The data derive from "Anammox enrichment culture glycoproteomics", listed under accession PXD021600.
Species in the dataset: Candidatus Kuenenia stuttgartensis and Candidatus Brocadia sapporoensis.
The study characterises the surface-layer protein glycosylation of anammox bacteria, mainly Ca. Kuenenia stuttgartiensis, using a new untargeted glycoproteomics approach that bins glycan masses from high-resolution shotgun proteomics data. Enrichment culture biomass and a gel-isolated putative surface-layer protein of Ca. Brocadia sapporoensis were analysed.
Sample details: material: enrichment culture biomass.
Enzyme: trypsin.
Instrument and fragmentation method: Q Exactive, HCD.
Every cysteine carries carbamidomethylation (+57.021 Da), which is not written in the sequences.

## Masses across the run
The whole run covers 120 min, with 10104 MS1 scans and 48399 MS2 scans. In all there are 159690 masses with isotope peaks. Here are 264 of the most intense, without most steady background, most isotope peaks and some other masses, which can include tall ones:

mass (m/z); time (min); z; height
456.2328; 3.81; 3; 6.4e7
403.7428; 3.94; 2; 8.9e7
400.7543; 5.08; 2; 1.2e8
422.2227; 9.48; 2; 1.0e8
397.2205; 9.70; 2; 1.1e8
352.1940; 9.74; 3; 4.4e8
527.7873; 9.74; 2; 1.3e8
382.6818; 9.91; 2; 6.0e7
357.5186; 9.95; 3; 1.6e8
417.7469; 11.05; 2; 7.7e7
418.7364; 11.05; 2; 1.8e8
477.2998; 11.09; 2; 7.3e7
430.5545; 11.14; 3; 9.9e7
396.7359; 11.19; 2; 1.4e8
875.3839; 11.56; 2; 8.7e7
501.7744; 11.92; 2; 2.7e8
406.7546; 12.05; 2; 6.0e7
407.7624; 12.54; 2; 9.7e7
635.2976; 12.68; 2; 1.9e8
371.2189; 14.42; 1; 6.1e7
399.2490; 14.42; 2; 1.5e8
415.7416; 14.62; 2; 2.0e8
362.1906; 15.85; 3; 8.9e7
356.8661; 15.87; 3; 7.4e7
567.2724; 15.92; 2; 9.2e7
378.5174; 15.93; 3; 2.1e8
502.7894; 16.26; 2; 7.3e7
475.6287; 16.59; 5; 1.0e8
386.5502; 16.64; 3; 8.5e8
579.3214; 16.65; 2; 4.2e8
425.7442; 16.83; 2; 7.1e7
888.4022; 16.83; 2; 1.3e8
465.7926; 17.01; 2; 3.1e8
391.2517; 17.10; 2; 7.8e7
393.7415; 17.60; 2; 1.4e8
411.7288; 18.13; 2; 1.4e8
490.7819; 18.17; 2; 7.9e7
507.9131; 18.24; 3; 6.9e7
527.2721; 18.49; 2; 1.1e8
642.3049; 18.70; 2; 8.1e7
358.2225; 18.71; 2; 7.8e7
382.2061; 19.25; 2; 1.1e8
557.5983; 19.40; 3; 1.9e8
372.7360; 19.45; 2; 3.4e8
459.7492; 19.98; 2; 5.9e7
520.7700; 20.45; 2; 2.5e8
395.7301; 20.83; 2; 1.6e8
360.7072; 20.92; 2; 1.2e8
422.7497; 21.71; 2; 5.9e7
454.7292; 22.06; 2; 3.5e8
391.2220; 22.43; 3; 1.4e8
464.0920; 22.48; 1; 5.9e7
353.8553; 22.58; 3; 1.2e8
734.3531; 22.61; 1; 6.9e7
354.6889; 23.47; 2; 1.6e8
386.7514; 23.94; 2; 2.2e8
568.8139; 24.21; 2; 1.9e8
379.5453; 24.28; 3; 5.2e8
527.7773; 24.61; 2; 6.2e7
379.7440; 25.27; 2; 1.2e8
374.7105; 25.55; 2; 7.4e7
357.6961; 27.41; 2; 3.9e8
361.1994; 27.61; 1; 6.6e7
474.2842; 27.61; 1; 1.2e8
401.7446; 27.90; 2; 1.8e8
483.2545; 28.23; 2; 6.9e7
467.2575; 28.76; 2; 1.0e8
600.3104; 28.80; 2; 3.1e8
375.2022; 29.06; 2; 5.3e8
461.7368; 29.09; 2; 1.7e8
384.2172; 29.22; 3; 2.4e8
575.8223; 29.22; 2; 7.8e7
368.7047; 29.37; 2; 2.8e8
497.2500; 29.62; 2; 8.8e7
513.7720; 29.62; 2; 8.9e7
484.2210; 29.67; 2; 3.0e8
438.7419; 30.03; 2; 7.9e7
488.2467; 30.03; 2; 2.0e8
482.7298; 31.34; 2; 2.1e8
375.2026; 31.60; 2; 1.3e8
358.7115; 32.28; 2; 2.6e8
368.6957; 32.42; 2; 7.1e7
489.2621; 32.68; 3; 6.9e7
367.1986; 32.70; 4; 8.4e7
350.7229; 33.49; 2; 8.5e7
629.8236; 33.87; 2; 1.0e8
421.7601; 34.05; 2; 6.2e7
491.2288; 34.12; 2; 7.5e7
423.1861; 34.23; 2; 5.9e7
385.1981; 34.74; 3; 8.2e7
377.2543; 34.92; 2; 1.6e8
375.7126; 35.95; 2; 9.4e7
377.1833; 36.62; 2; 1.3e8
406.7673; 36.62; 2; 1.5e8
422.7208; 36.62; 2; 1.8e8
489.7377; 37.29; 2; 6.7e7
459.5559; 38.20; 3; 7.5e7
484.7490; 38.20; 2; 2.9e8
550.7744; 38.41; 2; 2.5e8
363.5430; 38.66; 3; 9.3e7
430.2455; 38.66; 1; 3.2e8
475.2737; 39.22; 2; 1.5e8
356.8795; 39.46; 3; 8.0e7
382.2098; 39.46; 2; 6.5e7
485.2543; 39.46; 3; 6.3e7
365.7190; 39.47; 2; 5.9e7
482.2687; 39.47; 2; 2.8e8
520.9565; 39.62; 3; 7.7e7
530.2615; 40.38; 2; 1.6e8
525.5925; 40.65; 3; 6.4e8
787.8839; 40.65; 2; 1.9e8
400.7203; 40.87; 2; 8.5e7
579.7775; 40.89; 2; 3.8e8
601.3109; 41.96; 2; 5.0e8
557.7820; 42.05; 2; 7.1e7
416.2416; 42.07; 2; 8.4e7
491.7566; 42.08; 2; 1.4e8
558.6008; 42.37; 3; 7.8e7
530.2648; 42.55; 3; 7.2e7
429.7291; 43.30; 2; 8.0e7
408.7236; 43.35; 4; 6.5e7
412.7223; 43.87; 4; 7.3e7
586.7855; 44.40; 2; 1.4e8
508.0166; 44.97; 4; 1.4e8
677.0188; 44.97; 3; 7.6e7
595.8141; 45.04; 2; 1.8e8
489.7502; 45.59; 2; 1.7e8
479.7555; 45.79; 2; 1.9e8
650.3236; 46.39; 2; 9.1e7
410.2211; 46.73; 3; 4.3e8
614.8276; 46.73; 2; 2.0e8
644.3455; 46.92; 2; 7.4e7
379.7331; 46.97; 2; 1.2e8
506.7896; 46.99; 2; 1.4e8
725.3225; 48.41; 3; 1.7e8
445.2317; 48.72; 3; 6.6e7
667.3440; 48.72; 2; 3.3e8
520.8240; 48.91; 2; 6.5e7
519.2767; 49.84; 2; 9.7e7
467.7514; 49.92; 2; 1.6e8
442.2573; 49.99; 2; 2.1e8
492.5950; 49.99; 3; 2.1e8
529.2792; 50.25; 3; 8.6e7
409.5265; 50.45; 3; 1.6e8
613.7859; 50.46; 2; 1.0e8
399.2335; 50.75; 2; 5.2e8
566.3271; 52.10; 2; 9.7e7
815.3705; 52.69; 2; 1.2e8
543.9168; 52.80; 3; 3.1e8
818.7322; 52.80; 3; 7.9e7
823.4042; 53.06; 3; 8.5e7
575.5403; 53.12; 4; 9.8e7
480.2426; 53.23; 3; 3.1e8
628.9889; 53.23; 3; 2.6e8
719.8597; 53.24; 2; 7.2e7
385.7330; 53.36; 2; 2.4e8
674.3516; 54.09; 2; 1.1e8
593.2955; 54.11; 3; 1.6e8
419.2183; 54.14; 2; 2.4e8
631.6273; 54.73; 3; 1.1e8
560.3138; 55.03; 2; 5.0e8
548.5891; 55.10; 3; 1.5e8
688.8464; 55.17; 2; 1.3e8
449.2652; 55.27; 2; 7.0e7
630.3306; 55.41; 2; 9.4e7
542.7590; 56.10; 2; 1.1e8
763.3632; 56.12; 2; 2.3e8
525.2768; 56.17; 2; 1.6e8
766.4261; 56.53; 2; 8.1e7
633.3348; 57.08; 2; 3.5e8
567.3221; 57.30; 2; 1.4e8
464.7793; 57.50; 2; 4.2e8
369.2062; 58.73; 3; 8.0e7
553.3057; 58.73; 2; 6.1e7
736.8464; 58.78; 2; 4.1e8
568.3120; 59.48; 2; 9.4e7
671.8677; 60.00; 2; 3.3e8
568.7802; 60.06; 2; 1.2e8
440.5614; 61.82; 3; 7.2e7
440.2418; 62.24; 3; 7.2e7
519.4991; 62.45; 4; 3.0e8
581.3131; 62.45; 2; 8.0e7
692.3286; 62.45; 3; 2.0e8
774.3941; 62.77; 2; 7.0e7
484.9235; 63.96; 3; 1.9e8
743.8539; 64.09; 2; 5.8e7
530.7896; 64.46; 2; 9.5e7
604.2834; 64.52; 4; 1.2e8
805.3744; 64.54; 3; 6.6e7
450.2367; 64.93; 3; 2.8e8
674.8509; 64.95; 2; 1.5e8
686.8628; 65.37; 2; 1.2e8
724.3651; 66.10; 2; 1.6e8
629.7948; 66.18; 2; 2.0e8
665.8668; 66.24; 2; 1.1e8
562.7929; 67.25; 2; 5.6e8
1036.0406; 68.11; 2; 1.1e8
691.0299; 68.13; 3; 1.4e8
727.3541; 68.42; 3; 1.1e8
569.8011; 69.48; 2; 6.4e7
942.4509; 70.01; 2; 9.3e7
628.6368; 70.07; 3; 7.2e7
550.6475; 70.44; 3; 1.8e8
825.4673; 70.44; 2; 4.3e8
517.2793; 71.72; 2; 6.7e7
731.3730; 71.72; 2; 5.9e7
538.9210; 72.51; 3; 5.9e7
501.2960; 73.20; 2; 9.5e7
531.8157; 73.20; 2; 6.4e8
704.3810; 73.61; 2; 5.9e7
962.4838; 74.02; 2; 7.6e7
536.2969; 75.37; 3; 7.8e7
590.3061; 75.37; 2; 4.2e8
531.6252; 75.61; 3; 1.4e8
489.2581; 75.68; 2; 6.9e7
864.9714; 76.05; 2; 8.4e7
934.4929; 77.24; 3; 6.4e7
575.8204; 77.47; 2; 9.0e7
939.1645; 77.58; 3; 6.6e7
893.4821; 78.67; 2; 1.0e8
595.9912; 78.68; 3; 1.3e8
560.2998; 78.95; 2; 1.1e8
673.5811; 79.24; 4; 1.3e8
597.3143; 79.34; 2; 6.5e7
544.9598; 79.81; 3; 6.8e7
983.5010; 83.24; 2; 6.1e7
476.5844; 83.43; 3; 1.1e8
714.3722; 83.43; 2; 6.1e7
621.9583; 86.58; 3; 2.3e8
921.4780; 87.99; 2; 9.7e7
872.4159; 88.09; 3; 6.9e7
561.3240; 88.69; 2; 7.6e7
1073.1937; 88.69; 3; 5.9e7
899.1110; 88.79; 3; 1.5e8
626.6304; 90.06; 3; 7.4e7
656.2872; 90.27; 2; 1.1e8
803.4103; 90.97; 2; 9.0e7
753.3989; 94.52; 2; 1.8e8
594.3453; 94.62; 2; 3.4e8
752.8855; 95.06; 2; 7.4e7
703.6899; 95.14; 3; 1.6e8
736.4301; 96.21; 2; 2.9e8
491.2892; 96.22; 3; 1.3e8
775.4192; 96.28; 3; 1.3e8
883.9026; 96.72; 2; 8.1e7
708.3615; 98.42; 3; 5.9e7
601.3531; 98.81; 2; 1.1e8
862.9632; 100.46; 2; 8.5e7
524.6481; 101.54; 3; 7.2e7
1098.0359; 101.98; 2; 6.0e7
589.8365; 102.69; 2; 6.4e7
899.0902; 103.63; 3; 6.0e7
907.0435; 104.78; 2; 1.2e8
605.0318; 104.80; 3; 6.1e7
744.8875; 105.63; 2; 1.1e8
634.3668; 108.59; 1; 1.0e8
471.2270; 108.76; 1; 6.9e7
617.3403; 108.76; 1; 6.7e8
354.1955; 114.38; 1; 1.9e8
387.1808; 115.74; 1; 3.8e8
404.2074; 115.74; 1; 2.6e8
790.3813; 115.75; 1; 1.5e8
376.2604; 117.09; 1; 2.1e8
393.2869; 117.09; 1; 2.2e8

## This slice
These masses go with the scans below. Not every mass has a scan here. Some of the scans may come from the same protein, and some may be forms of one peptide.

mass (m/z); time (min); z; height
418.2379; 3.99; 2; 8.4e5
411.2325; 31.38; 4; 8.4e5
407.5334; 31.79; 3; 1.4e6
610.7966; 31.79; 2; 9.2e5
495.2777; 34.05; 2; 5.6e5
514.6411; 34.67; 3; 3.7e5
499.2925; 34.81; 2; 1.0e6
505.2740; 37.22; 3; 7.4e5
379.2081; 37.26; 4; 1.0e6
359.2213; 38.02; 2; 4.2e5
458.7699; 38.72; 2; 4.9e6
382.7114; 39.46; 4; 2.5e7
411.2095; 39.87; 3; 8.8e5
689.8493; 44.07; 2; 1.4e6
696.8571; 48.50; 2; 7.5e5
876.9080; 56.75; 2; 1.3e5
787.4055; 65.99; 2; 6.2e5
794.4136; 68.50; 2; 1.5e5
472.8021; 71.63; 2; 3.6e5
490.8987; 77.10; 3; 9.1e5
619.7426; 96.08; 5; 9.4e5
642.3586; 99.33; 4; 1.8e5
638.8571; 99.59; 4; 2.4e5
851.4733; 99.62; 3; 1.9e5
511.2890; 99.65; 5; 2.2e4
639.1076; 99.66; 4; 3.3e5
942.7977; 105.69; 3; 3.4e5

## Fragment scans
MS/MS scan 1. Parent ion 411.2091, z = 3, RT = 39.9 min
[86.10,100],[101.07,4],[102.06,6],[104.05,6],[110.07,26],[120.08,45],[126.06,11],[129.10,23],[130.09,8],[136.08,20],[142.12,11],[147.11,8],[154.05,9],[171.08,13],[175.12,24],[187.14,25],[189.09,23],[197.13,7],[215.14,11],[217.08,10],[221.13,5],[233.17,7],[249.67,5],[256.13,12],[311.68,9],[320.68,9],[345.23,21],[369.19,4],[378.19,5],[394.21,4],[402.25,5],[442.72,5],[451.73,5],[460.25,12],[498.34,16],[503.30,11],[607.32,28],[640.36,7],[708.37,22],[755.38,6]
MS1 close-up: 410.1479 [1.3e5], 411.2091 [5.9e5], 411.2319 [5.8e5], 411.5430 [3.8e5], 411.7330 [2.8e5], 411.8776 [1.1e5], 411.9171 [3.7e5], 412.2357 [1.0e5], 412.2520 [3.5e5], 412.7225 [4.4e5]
Peak labels: 86.10 = L/I immonium; 102.06 = E immonium; 110.07 = H immonium; 120.08 = F immonium; 175.12 = y1+; 187.14 = internal-TL-CO; 189.09 = a2+; 197.13 = internal-TL-H2O; 215.14 = internal-TL; 217.08 = b2+; 311.68 = y5-H2O++; 320.68 = y5++; 369.19 = y6-H2O++; 378.19 = y6++; 402.25 = y3+; 442.72 = y7-H2O++; 451.73 = y7++; 503.30 = y4+; 640.36 = y5+; 755.38 = y6+
Possible peptides:
  SEIFDHTLNR, probability 0.99

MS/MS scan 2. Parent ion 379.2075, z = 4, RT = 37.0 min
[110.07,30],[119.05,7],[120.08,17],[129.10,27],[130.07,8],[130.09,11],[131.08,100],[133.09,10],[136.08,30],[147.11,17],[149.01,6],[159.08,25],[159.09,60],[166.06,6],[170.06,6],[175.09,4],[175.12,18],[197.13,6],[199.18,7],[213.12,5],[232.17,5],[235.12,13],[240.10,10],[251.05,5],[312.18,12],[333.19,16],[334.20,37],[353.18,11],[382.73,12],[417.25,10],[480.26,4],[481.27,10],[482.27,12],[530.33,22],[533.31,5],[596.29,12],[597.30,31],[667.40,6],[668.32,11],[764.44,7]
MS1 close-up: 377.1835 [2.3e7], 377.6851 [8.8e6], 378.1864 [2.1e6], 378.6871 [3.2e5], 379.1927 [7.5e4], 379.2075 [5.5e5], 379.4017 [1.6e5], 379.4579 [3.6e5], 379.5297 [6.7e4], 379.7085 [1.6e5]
Peak labels: 110.07 = H immonium; 136.08 = Y immonium; 175.12 = y1+; 334.20 = y5++; 382.73 = y6++; 417.25 = y3+; 530.33 = y4+; 764.44 = y6+
Possible peptides:
  YKEETVPHLIER, probability 0.90

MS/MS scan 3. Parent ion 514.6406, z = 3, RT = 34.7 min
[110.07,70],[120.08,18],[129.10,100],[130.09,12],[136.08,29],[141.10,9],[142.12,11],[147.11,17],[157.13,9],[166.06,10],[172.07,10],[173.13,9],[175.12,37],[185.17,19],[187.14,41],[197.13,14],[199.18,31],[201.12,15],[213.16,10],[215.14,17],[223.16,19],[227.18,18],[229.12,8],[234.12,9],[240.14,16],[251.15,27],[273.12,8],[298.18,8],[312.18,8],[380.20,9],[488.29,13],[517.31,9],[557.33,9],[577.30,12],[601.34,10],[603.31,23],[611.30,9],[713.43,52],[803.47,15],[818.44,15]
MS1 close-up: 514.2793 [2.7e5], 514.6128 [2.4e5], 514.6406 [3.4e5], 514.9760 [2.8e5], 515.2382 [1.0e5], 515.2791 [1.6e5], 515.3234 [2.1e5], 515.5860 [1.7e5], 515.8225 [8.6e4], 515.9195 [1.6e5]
Peak labels: 175.12 = y1+; 187.14 = a2+; 197.13 = b2-H2O+; 215.14 = b2+; 273.12 = internal-SGQ; 298.18 = b3-H2O+; 557.33 = y11++; 713.43 = y7+
Possible peptides:
  LTTISGQKPAVTVAR, probability 0.75

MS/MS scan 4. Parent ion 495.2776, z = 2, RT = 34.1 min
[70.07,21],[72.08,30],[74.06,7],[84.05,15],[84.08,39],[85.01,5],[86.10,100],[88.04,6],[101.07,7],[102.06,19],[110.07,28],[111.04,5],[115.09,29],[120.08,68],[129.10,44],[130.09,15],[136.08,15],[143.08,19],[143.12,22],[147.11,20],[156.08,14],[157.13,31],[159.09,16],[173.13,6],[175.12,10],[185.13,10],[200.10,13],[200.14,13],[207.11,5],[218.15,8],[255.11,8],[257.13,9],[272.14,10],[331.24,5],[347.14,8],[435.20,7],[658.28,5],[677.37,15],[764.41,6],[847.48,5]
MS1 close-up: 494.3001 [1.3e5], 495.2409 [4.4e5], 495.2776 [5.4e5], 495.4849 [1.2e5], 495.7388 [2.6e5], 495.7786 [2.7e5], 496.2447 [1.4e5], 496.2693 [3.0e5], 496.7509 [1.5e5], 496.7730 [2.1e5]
Peak labels: 72.08 = V immonium; 84.08 = K-NH3 immonium; 86.10 = L/I immonium; 115.09 = a2+; 129.10 = y1-H2O+; 130.09 = y1-NH3+; 143.08 = b2+; 147.11 = y1+; 200.10 = b3+; 200.14 = y2-H2O+; 218.15 = y2+; 331.24 = y3+; 347.14 = internal-SCV; 677.37 = y6+; 847.48 = y8+
Possible peptides:
  AAGISCVIAK, probability 0.99

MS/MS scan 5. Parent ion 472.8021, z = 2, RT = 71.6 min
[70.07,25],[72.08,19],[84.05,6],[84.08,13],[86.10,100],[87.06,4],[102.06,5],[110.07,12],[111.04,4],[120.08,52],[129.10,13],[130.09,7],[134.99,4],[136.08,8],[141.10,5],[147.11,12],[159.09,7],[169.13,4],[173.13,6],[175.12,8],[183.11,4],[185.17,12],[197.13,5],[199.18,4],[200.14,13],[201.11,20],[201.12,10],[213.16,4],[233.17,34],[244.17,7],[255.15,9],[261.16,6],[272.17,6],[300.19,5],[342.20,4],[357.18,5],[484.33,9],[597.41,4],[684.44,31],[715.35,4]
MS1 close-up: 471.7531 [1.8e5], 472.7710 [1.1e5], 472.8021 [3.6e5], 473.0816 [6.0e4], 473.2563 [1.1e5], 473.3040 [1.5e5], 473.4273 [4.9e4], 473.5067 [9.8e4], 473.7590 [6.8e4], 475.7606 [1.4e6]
Peak labels: 70.07 = P immonium; 72.08 = V immonium; 86.10 = L/I immonium; 120.08 = F immonium; 173.13 = internal-IS-CO; 175.12 = y1+; 183.11 = internal-IS-H2O; 185.17 = internal-IV-CO; 201.12 = internal-IS; 213.16 = internal-IV; 233.17 = a2+; 255.15 = y2-NH3+; 261.16 = b2+; 272.17 = y2+; 300.19 = internal-SIV; 484.33 = y4+; 597.41 = y5+; 684.44 = y6+
Possible peptides:
  FISIVLPR, probability 0.99

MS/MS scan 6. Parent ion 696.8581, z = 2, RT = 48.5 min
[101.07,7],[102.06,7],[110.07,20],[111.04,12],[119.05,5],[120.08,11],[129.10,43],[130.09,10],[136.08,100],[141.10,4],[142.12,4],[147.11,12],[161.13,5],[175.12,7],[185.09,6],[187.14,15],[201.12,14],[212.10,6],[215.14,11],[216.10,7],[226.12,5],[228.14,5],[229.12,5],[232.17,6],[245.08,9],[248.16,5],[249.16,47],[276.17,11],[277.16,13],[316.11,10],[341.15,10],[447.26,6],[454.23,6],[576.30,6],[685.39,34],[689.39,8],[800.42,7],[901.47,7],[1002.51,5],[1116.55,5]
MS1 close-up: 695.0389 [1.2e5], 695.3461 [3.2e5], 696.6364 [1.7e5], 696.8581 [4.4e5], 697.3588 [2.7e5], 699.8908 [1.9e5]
Peak labels: 129.10 = y1-H2O+; 130.09 = y1-NH3+; 136.08 = Y immonium; 147.11 = y1+; 201.12 = y2-NH3+; 212.10 = internal-PN; 216.10 = internal-NT; 228.14 = internal-LN; 249.16 = a2+; 277.16 = b2+; 685.39 = y6+; 800.42 = y7+; 901.47 = y8+; 1002.51 = y9+; 1116.55 = y10+
Possible peptides:
  YLNTTDPNE(+14.02)LAK, probability 0.65

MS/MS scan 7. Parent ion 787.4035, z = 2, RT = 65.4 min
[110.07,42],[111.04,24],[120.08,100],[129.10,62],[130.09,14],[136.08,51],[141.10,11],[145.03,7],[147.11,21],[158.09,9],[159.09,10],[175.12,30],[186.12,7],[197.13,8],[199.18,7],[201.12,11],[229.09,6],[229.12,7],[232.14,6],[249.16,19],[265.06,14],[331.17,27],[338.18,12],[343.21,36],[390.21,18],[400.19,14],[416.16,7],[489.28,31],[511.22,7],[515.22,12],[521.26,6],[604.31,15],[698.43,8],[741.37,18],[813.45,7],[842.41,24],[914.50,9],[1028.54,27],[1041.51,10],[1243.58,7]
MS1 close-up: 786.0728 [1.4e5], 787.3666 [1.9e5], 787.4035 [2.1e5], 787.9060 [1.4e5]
Peak labels: 120.08 = F immonium; 158.09 = y1-NH3+; 175.12 = y1+; 343.21 = y3+; 416.16 = b4-NH3+; 698.43 = y6+; 813.45 = y7+; 914.50 = y8+; 1028.54 = y9+
Possible peptides:
  FGNNINTDEIIPAR, probability 0.90

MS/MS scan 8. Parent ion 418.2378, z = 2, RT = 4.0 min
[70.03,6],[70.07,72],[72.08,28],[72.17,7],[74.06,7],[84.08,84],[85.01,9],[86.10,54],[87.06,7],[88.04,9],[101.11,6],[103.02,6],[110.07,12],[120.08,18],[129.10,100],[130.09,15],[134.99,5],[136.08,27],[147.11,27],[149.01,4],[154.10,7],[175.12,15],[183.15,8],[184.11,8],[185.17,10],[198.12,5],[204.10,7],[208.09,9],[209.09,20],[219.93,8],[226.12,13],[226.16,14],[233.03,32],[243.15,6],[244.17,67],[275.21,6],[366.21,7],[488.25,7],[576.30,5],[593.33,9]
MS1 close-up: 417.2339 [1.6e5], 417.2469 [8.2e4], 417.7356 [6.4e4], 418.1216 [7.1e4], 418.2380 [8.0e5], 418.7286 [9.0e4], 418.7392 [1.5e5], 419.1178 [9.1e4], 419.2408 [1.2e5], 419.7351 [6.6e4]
Peak labels: 70.07 = P immonium; 72.08 = V immonium; 84.08 = K-NH3 immonium; 87.06 = a1+; 101.11 = K immonium; 129.10 = y1-H2O+; 130.09 = y1-NH3+; 136.08 = Y immonium; 147.11 = y1+; 226.12 = b2-NH3+; 226.16 = y2-H2O+; 243.15 = b2+; 244.17 = y2+; 576.30 = y5-NH3+; 593.33 = y5+
Possible peptides:
  NKYSVPK, probability 0.98

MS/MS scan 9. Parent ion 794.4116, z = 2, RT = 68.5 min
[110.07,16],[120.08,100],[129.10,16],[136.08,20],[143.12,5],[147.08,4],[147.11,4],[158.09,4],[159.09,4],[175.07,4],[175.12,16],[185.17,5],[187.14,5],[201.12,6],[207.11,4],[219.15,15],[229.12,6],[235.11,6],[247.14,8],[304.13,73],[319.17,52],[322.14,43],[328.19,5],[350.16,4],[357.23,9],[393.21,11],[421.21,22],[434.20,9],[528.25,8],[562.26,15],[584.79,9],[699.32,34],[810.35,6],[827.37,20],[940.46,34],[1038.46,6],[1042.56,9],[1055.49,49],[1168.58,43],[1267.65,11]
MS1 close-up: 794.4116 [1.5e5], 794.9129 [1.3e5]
Peak labels: none
Possible peptides: not identified

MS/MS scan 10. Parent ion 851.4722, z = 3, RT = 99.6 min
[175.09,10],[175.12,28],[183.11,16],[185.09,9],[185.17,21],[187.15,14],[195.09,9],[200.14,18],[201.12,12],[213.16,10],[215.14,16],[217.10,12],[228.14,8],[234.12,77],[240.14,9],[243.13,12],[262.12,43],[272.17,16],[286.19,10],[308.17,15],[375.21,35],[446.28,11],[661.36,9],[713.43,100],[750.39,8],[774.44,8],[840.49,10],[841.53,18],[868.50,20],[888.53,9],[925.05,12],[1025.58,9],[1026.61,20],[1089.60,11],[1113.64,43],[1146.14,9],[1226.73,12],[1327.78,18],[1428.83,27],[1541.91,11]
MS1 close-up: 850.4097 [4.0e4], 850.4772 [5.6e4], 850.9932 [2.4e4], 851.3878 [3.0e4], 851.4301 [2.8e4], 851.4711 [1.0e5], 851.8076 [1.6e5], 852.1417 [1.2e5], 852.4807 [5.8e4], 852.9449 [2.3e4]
Peak labels: 175.12 = y1+; 183.11 = internal-IS-H2O; 187.15 = internal-LT-CO; 195.09 = internal-GH; 201.12 = internal-IS; 215.14 = internal-LT; 234.12 = a2+; 243.13 = internal-LE; 262.12 = b2+; 308.17 = internal-IGH; 375.21 = b3+; 446.28 = y4+; 713.43 = y7+; 841.53 = y8+; 868.50 = y17++; 925.05 = y18++; 1026.61 = y10+; 1089.60 = y21++; 1113.64 = y11+; 1146.14 = y22++; 1226.73 = y12+; 1327.78 = y13+; 1428.83 = y14+; 1541.91 = y15+
Possible peptides:
  NFLEEAIGHLTTISGQKPAVTVAR, probability 0.99

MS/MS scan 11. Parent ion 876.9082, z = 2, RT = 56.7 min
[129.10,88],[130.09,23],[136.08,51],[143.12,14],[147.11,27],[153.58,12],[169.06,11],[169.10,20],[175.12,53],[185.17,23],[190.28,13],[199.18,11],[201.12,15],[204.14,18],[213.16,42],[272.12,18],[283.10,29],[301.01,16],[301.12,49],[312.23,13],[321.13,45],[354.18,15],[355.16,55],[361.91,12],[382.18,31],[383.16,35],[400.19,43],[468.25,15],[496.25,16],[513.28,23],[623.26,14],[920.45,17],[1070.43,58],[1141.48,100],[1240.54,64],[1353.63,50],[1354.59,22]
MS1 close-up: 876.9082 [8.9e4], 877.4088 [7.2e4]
Peak labels: 169.06 = b2-NH3+; 175.12 = y1+; 185.17 = internal-VI-CO; 213.16 = internal-VI; 272.12 = internal-GDV; 283.10 = b3-H2O+; 301.12 = b3+; 312.23 = internal-VIV; 382.18 = b4-H2O+; 383.16 = b4-NH3+; 400.19 = b4+; 496.25 = b5-NH3+; 513.28 = b5+; 623.26 = y6+; 1070.43 = y10+; 1141.48 = y11+; 1240.54 = y12+; 1353.63 = y13+
Possible peptides:
  QGDVIVAGENFGCGSSR, probability 0.90

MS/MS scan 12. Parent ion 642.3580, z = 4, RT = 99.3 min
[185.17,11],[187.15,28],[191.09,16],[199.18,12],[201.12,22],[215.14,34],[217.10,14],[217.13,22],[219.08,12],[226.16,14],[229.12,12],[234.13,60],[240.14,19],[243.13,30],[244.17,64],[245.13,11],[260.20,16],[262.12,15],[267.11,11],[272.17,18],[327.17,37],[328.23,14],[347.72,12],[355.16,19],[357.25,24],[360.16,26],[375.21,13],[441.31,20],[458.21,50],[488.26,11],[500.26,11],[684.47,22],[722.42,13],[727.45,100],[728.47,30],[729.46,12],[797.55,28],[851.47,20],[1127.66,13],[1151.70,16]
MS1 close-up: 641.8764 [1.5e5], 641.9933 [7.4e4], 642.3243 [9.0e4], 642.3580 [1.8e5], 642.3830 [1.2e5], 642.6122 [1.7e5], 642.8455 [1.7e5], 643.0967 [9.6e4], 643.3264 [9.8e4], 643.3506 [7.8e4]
Peak labels: 234.13 = a2+; 262.12 = b2+; 375.21 = b3+; 727.45 = y7+; 1127.66 = y11+
Possible peptides:
  NFLEEAIGHLTTISGQKPAVTVAR(+14.02), probability 0.35

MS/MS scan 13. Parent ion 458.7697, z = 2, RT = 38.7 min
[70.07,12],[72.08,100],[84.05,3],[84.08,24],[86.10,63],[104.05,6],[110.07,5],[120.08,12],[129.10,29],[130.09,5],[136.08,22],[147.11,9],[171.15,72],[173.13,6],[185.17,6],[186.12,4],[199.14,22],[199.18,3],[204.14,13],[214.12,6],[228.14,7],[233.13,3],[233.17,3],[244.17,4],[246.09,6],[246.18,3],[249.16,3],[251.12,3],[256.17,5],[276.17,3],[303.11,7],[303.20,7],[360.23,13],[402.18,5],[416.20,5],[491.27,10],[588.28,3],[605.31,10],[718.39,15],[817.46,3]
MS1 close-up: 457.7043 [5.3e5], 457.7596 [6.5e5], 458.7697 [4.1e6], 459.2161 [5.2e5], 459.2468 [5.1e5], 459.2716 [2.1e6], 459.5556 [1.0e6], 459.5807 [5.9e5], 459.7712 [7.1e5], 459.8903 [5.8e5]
Peak labels: 72.08 = V immonium; 84.08 = K-NH3 immonium; 86.10 = L/I immonium; 104.05 = M immonium; 129.10 = y1-H2O+; 130.09 = y1-NH3+; 147.11 = y1+; 171.15 = a2+; 186.12 = y2-H2O+; 199.14 = b2+; 204.14 = y2+; 214.12 = internal-GVG; 228.14 = internal-IN; 246.09 = internal-NM; 303.11 = internal-NMG; 303.20 = y3+; 360.23 = y4+; 402.18 = internal-NMGV; 416.20 = internal-INMG; 491.27 = y5+; 588.28 = y6-NH3+; 605.31 = y6+; 718.39 = y7+; 817.46 = y8+
Possible peptides:
  VVINMGVGK, probability 0.99

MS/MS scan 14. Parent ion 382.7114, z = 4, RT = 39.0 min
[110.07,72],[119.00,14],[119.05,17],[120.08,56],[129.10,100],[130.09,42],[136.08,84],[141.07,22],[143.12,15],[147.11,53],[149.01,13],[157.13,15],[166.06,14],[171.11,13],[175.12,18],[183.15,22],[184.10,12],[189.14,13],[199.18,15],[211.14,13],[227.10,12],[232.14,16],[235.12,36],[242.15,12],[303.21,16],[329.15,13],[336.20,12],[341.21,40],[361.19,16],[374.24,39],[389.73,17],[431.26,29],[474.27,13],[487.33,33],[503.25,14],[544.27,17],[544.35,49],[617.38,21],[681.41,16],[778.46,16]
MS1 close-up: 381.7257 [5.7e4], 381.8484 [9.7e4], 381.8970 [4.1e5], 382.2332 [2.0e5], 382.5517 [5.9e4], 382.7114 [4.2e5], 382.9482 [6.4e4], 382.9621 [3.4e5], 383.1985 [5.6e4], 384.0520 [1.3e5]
Peak labels: 110.07 = H immonium; 136.08 = Y immonium; 175.12 = y1+; 341.21 = y5++; 389.73 = y6++; 431.26 = y3+; 544.35 = y4+; 681.41 = y5+; 778.46 = y6+
Possible peptides:
  YKEETVPHLIE(+14.02)R, probability 0.30
  YKEETVPHLIER(+14.02), probability 0.10
The peaks do not settle the modification site.

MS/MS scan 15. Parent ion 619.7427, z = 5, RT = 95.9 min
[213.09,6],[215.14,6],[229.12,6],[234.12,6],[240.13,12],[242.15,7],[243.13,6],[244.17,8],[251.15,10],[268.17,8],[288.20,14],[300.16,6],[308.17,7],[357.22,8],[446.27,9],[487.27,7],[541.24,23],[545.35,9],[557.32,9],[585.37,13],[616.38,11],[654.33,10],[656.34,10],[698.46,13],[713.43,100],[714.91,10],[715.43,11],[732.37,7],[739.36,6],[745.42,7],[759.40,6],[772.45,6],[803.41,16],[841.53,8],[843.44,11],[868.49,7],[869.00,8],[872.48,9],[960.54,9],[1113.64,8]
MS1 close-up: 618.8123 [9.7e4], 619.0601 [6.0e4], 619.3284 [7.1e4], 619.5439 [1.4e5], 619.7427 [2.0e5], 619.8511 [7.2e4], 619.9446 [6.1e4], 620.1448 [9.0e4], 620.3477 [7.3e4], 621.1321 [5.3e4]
Peak labels: 215.14 = internal-LT; 229.12 = internal-ID; 242.15 = internal-AIG; 243.13 = internal-LE; 251.15 = internal-HL; 268.17 = internal-PAV; 300.16 = b3+; 308.17 = internal-IGH; 357.22 = y7++; 446.27 = y4+; 545.35 = y5+; 557.32 = y11++; 616.38 = y6+; 656.34 = b6+; 713.43 = y7+; 714.91 = y14++; 803.41 = b7+; 841.53 = y8+; 868.49 = y17++; 869.00 = y17++ iso1; 960.54 = y19++; 1113.64 = y11+
Possible peptides:
  AIDNKNFLEEAIGHLTTISGQKPAVTVAR selected as M+1, probability 0.90

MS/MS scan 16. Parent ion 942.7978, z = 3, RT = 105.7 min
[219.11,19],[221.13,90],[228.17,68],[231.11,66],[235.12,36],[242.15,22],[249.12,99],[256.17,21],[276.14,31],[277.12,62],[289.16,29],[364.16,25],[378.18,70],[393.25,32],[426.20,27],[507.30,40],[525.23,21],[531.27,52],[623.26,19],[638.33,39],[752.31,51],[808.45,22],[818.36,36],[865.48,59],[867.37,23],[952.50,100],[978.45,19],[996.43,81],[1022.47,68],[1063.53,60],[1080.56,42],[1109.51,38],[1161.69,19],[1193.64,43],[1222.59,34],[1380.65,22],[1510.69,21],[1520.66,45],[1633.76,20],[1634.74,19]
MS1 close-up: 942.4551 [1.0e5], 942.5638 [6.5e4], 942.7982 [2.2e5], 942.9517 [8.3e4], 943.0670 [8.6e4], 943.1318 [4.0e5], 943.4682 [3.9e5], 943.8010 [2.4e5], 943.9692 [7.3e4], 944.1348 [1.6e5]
Peak labels: 221.13 = a2+; 228.17 = y2-H2O+; 231.11 = b2-H2O+; 235.12 = internal-PH; 242.15 = internal-IQ; 249.12 = b2+; 277.12 = internal-FE; 364.16 = internal-PHE; 378.18 = b3-H2O+; 393.25 = y3+; 507.30 = y4+; 525.23 = b4+; 623.26 = internal-PHEMQ; 638.33 = y5+; 752.31 = internal-PHEMQE; 808.45 = y7+; 952.50 = y9+; 1063.53 = y10-NH3+; 1080.56 = y10+; 1193.64 = y11+; 1520.66 = b12+; 1633.76 = b13+
Possible peptides:
  FTFEPFPHEMQEIIQSGGLMNFVK, probability 0.90
Likely interfering peptide: AFGVEGTTVGFATDGANNR/2 at m/z 942.45, with 219.11 = b2+; 276.14 = b3+; 289.16 = y2+; 531.27 = y5+; 1022.47 = y10+; 1222.59 = y12+; 1380.65 = y14+

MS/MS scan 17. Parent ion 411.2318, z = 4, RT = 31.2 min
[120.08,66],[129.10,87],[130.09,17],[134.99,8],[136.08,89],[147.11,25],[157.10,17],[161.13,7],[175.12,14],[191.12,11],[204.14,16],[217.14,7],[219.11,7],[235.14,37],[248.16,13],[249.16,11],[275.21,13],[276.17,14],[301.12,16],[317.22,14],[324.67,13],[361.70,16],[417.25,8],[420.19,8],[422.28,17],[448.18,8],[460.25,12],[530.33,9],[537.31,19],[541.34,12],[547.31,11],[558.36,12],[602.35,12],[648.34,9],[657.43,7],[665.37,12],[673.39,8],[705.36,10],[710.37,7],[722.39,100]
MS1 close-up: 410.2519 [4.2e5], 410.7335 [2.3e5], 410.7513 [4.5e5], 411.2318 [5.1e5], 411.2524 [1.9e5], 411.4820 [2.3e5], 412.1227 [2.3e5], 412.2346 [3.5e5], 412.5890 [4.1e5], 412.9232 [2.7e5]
Relative to scan 2, the neutral mass is about 128.10 Da heavier. The peaks in common include scan 2's y1+, y3+ and y4+.
Peak labels: 136.08 = Y immonium; 175.12 = y1+; 417.25 = y3+; 530.33 = y4+; 547.31 = y9++
Possible peptides:
  KYKEETVPHLIER, probability 0.90

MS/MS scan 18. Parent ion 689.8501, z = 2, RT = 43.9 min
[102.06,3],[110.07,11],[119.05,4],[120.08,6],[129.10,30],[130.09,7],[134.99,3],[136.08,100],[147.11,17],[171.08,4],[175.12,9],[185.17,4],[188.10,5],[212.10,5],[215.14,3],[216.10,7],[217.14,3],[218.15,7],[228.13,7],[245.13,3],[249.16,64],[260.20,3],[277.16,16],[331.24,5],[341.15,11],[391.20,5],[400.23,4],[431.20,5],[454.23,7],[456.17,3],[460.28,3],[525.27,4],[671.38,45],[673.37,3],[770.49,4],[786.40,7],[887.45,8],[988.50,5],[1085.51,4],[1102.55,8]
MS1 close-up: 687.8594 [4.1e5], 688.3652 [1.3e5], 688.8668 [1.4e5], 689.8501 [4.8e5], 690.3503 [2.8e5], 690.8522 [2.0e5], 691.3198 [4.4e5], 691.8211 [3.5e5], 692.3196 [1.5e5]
Peak labels: 102.06 = E immonium; 129.10 = y1-H2O+; 130.09 = y1-NH3+; 136.08 = Y immonium; 147.11 = y1+; 188.10 = internal-NT-CO; 212.10 = internal-PN; 216.10 = internal-NT; 218.15 = y2+; 228.13 = internal-LN; 249.16 = a2+; 277.16 = b2+; 331.24 = y3+; 341.15 = internal-PNE; 391.20 = b3+; 454.23 = internal-PNEL; 456.17 = internal-DPNE; 460.28 = y4+; 525.27 = internal-PNELA; 671.38 = y6+; 786.40 = y7+; 887.45 = y8+; 988.50 = y9+; 1085.51 = y10-NH3+; 1102.55 = y10+
Possible peptides:
  YLNTTDPNELAK, probability 0.99

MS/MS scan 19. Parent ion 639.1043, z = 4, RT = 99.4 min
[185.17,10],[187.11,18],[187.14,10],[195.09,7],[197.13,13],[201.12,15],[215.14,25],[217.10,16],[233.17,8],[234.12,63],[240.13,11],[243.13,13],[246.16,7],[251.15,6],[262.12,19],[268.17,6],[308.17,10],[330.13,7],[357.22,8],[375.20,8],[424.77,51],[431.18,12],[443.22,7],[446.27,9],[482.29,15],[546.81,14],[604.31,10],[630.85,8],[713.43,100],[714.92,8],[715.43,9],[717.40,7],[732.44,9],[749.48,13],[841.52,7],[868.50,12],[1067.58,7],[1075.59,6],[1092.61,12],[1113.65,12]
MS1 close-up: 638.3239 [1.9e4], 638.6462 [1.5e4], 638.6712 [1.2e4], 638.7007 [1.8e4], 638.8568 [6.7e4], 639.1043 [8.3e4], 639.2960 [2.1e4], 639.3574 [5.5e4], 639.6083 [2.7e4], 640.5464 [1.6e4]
Peak labels: 187.14 = internal-LT-CO; 195.09 = internal-GH; 197.13 = internal-LT-H2O; 201.12 = internal-IS; 215.14 = internal-LT; 234.12 = a2+; 243.13 = internal-LE; 246.16 = y2+; 251.15 = internal-HL; 262.12 = b2+; 268.17 = internal-PAV; 308.17 = internal-IGH; 330.13 = internal-EEA; 357.22 = y7++; 375.20 = b3+; 443.22 = internal-LEEA; 446.27 = y4+; 604.31 = b11-H2O++; 713.43 = y7+; 714.92 = y14++; 841.52 = y8+; 868.50 = y17++; 1113.65 = y11+
Possible peptides:
  NFLEEAIGHLTTISGQKPAVTVAR selected as M+1, probability 0.90

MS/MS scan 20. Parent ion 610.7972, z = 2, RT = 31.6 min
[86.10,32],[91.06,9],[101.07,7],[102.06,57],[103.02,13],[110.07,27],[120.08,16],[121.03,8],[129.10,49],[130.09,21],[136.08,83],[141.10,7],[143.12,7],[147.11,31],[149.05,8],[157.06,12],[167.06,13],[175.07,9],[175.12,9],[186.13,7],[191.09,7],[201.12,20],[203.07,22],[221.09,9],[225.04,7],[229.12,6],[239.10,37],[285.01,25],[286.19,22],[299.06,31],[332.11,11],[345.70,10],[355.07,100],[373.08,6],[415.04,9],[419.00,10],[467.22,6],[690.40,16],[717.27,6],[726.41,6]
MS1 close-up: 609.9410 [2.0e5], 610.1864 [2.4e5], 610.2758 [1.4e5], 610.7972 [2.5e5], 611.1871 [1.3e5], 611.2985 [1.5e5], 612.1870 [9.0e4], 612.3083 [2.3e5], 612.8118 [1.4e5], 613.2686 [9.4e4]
Peak labels: 86.10 = L/I immonium; 102.06 = E immonium; 110.07 = H immonium; 129.10 = y1-H2O+; 130.09 = y1-NH3+; 136.08 = Y immonium; 147.11 = y1+; 175.07 = a2+; 203.07 = b2+; 332.11 = b3+; 467.22 = internal-SHEL; 726.41 = y6+
Possible peptides:
  SDEYSHELLK, probability 0.90

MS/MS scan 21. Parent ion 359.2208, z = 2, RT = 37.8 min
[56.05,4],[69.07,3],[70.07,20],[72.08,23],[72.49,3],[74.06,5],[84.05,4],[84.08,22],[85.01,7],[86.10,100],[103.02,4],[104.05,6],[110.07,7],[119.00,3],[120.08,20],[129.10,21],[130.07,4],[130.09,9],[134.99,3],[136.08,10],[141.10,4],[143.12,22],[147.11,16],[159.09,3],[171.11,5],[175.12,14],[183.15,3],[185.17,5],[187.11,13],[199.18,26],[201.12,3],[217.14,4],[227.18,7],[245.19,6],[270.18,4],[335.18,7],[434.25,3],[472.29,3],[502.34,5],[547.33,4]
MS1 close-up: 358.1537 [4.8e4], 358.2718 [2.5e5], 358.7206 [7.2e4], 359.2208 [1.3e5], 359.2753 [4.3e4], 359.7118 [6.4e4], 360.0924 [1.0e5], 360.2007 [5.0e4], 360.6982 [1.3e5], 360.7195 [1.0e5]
Peak labels: 72.08 = V immonium; 84.08 = K-NH3 immonium; 86.10 = L/I immonium; 104.05 = M immonium; 129.10 = y1-H2O+; 130.09 = y1-NH3+; 143.12 = a2+; 147.11 = y1+; 171.11 = b2+; 199.18 = internal-LL-CO; 227.18 = internal-LL; 270.18 = internal-LVG; 335.18 = y3+; 434.25 = y4+; 547.33 = y5+
Possible peptides:
  GLLVGMK, probability 0.75

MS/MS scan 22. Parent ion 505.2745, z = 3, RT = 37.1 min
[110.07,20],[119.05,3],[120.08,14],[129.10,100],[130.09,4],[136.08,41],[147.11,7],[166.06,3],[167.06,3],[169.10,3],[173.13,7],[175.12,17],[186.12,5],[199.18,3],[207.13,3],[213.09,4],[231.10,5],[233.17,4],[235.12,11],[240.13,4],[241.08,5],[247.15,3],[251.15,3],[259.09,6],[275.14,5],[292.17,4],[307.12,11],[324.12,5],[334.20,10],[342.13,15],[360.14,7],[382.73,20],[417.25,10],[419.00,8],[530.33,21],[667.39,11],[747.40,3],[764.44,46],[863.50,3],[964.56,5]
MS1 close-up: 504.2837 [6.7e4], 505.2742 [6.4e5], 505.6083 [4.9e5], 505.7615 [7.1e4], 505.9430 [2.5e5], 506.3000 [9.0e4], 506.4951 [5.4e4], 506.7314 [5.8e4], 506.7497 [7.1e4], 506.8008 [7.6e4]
Same neutral mass as scan 2, in a different charge state and at about the same time. The peaks in common include that scan's y1+, y3+, y4+, y5++, y6+ and y6++.
Peak labels: 110.07 = H immonium; 136.08 = Y immonium; 175.12 = y1+; 207.13 = internal-PH-CO; 213.09 = internal-ET-H2O; 231.10 = internal-ET; 235.12 = internal-PH; 241.08 = internal-EE-H2O; 251.15 = internal-HL; 259.09 = internal-EE; 275.14 = b2-NH3+; 292.17 = b2+; 334.20 = y5++; 342.13 = internal-EET-H2O; 360.14 = internal-EET; 382.73 = y6++; 417.25 = y3+; 530.33 = y4+; 667.39 = y5+; 764.44 = y6+; 964.56 = y8+
Possible peptides:
  YKEETVPHLIER, probability 0.99

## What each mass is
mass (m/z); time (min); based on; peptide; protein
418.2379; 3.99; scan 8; NKYSVPK; rplE
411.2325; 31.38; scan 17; KYKEETVPHLIER; rplE
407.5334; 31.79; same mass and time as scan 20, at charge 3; SDEYSHELLK; rplE
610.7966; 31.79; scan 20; SDEYSHELLK; rplE
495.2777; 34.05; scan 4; AAGISCVIAK; leuD
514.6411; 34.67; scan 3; LTTISGQKPAVTVAR (uncertain); rplE, if the peptide is right
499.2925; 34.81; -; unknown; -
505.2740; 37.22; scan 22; YKEETVPHLIER; rplE
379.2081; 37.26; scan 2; YKEETVPHLIER; rplE
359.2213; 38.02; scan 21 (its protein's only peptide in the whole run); GLLVGMK (uncertain); ctpA, if the peptide is right (rests on one peptide)
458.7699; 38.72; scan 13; VVINMGVGK; rplE
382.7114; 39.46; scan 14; YKEETVPHLIE(+14.02)R (only a guess); rplE, if the peptide is right
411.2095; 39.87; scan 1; SEIFDHTLNR; leuD
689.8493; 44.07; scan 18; YLNTTDPNELAK; leuD
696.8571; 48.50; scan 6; YLNTTDPNE(+14.02)LAK (uncertain); leuD, if the peptide is right
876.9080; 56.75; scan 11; QGDVIVAGENFGCGSSR; leuD
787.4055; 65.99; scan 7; FGNNINTDEIIPAR; leuD
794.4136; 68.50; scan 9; unknown; -
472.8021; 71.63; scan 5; FISIVLPR; rplE
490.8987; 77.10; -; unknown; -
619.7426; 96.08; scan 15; AIDNKNFLEEAIGHLTTISGQKPAVTVAR selected as M+1; rplE
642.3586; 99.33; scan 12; NFLEEAIGHLTTISGQKPAVTVAR(+14.02) (only a guess); rplE, if the peptide is right
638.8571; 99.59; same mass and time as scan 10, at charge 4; NFLEEAIGHLTTISGQKPAVTVAR; rplE
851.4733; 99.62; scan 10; NFLEEAIGHLTTISGQKPAVTVAR; rplE
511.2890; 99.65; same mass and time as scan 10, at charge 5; NFLEEAIGHLTTISGQKPAVTVAR; rplE
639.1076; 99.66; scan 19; NFLEEAIGHLTTISGQKPAVTVAR selected as M+1; rplE
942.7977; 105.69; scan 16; FTFEPFPHEMQEIIQSGGLMNFVK; leuD

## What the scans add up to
- Scans 1, 4, 7, 11, 16 and 18: 6 peptides of 3-isopropylmalate dehydratase small subunit (leuD, Q1Q105, Kuenenia stuttgartiensis). These scans cover residues 8-33, 49-65, 74-83, 123-132 and 134-157 of its 162 residues. Scan 6 may belong here too.
- Scans 2, 5, 8, 10, 13, 15, 17, 19, 20 and 22: 8 peptides of Large ribosomal subunit protein uL5 (rplE, Q1Q145, Kuenenia stuttgartiensis). These scans cover residues 15-27, 32-38, 42-79, 111-118 and 170-179 of its 188 residues. Scans 3, 12 and 14 may belong here too.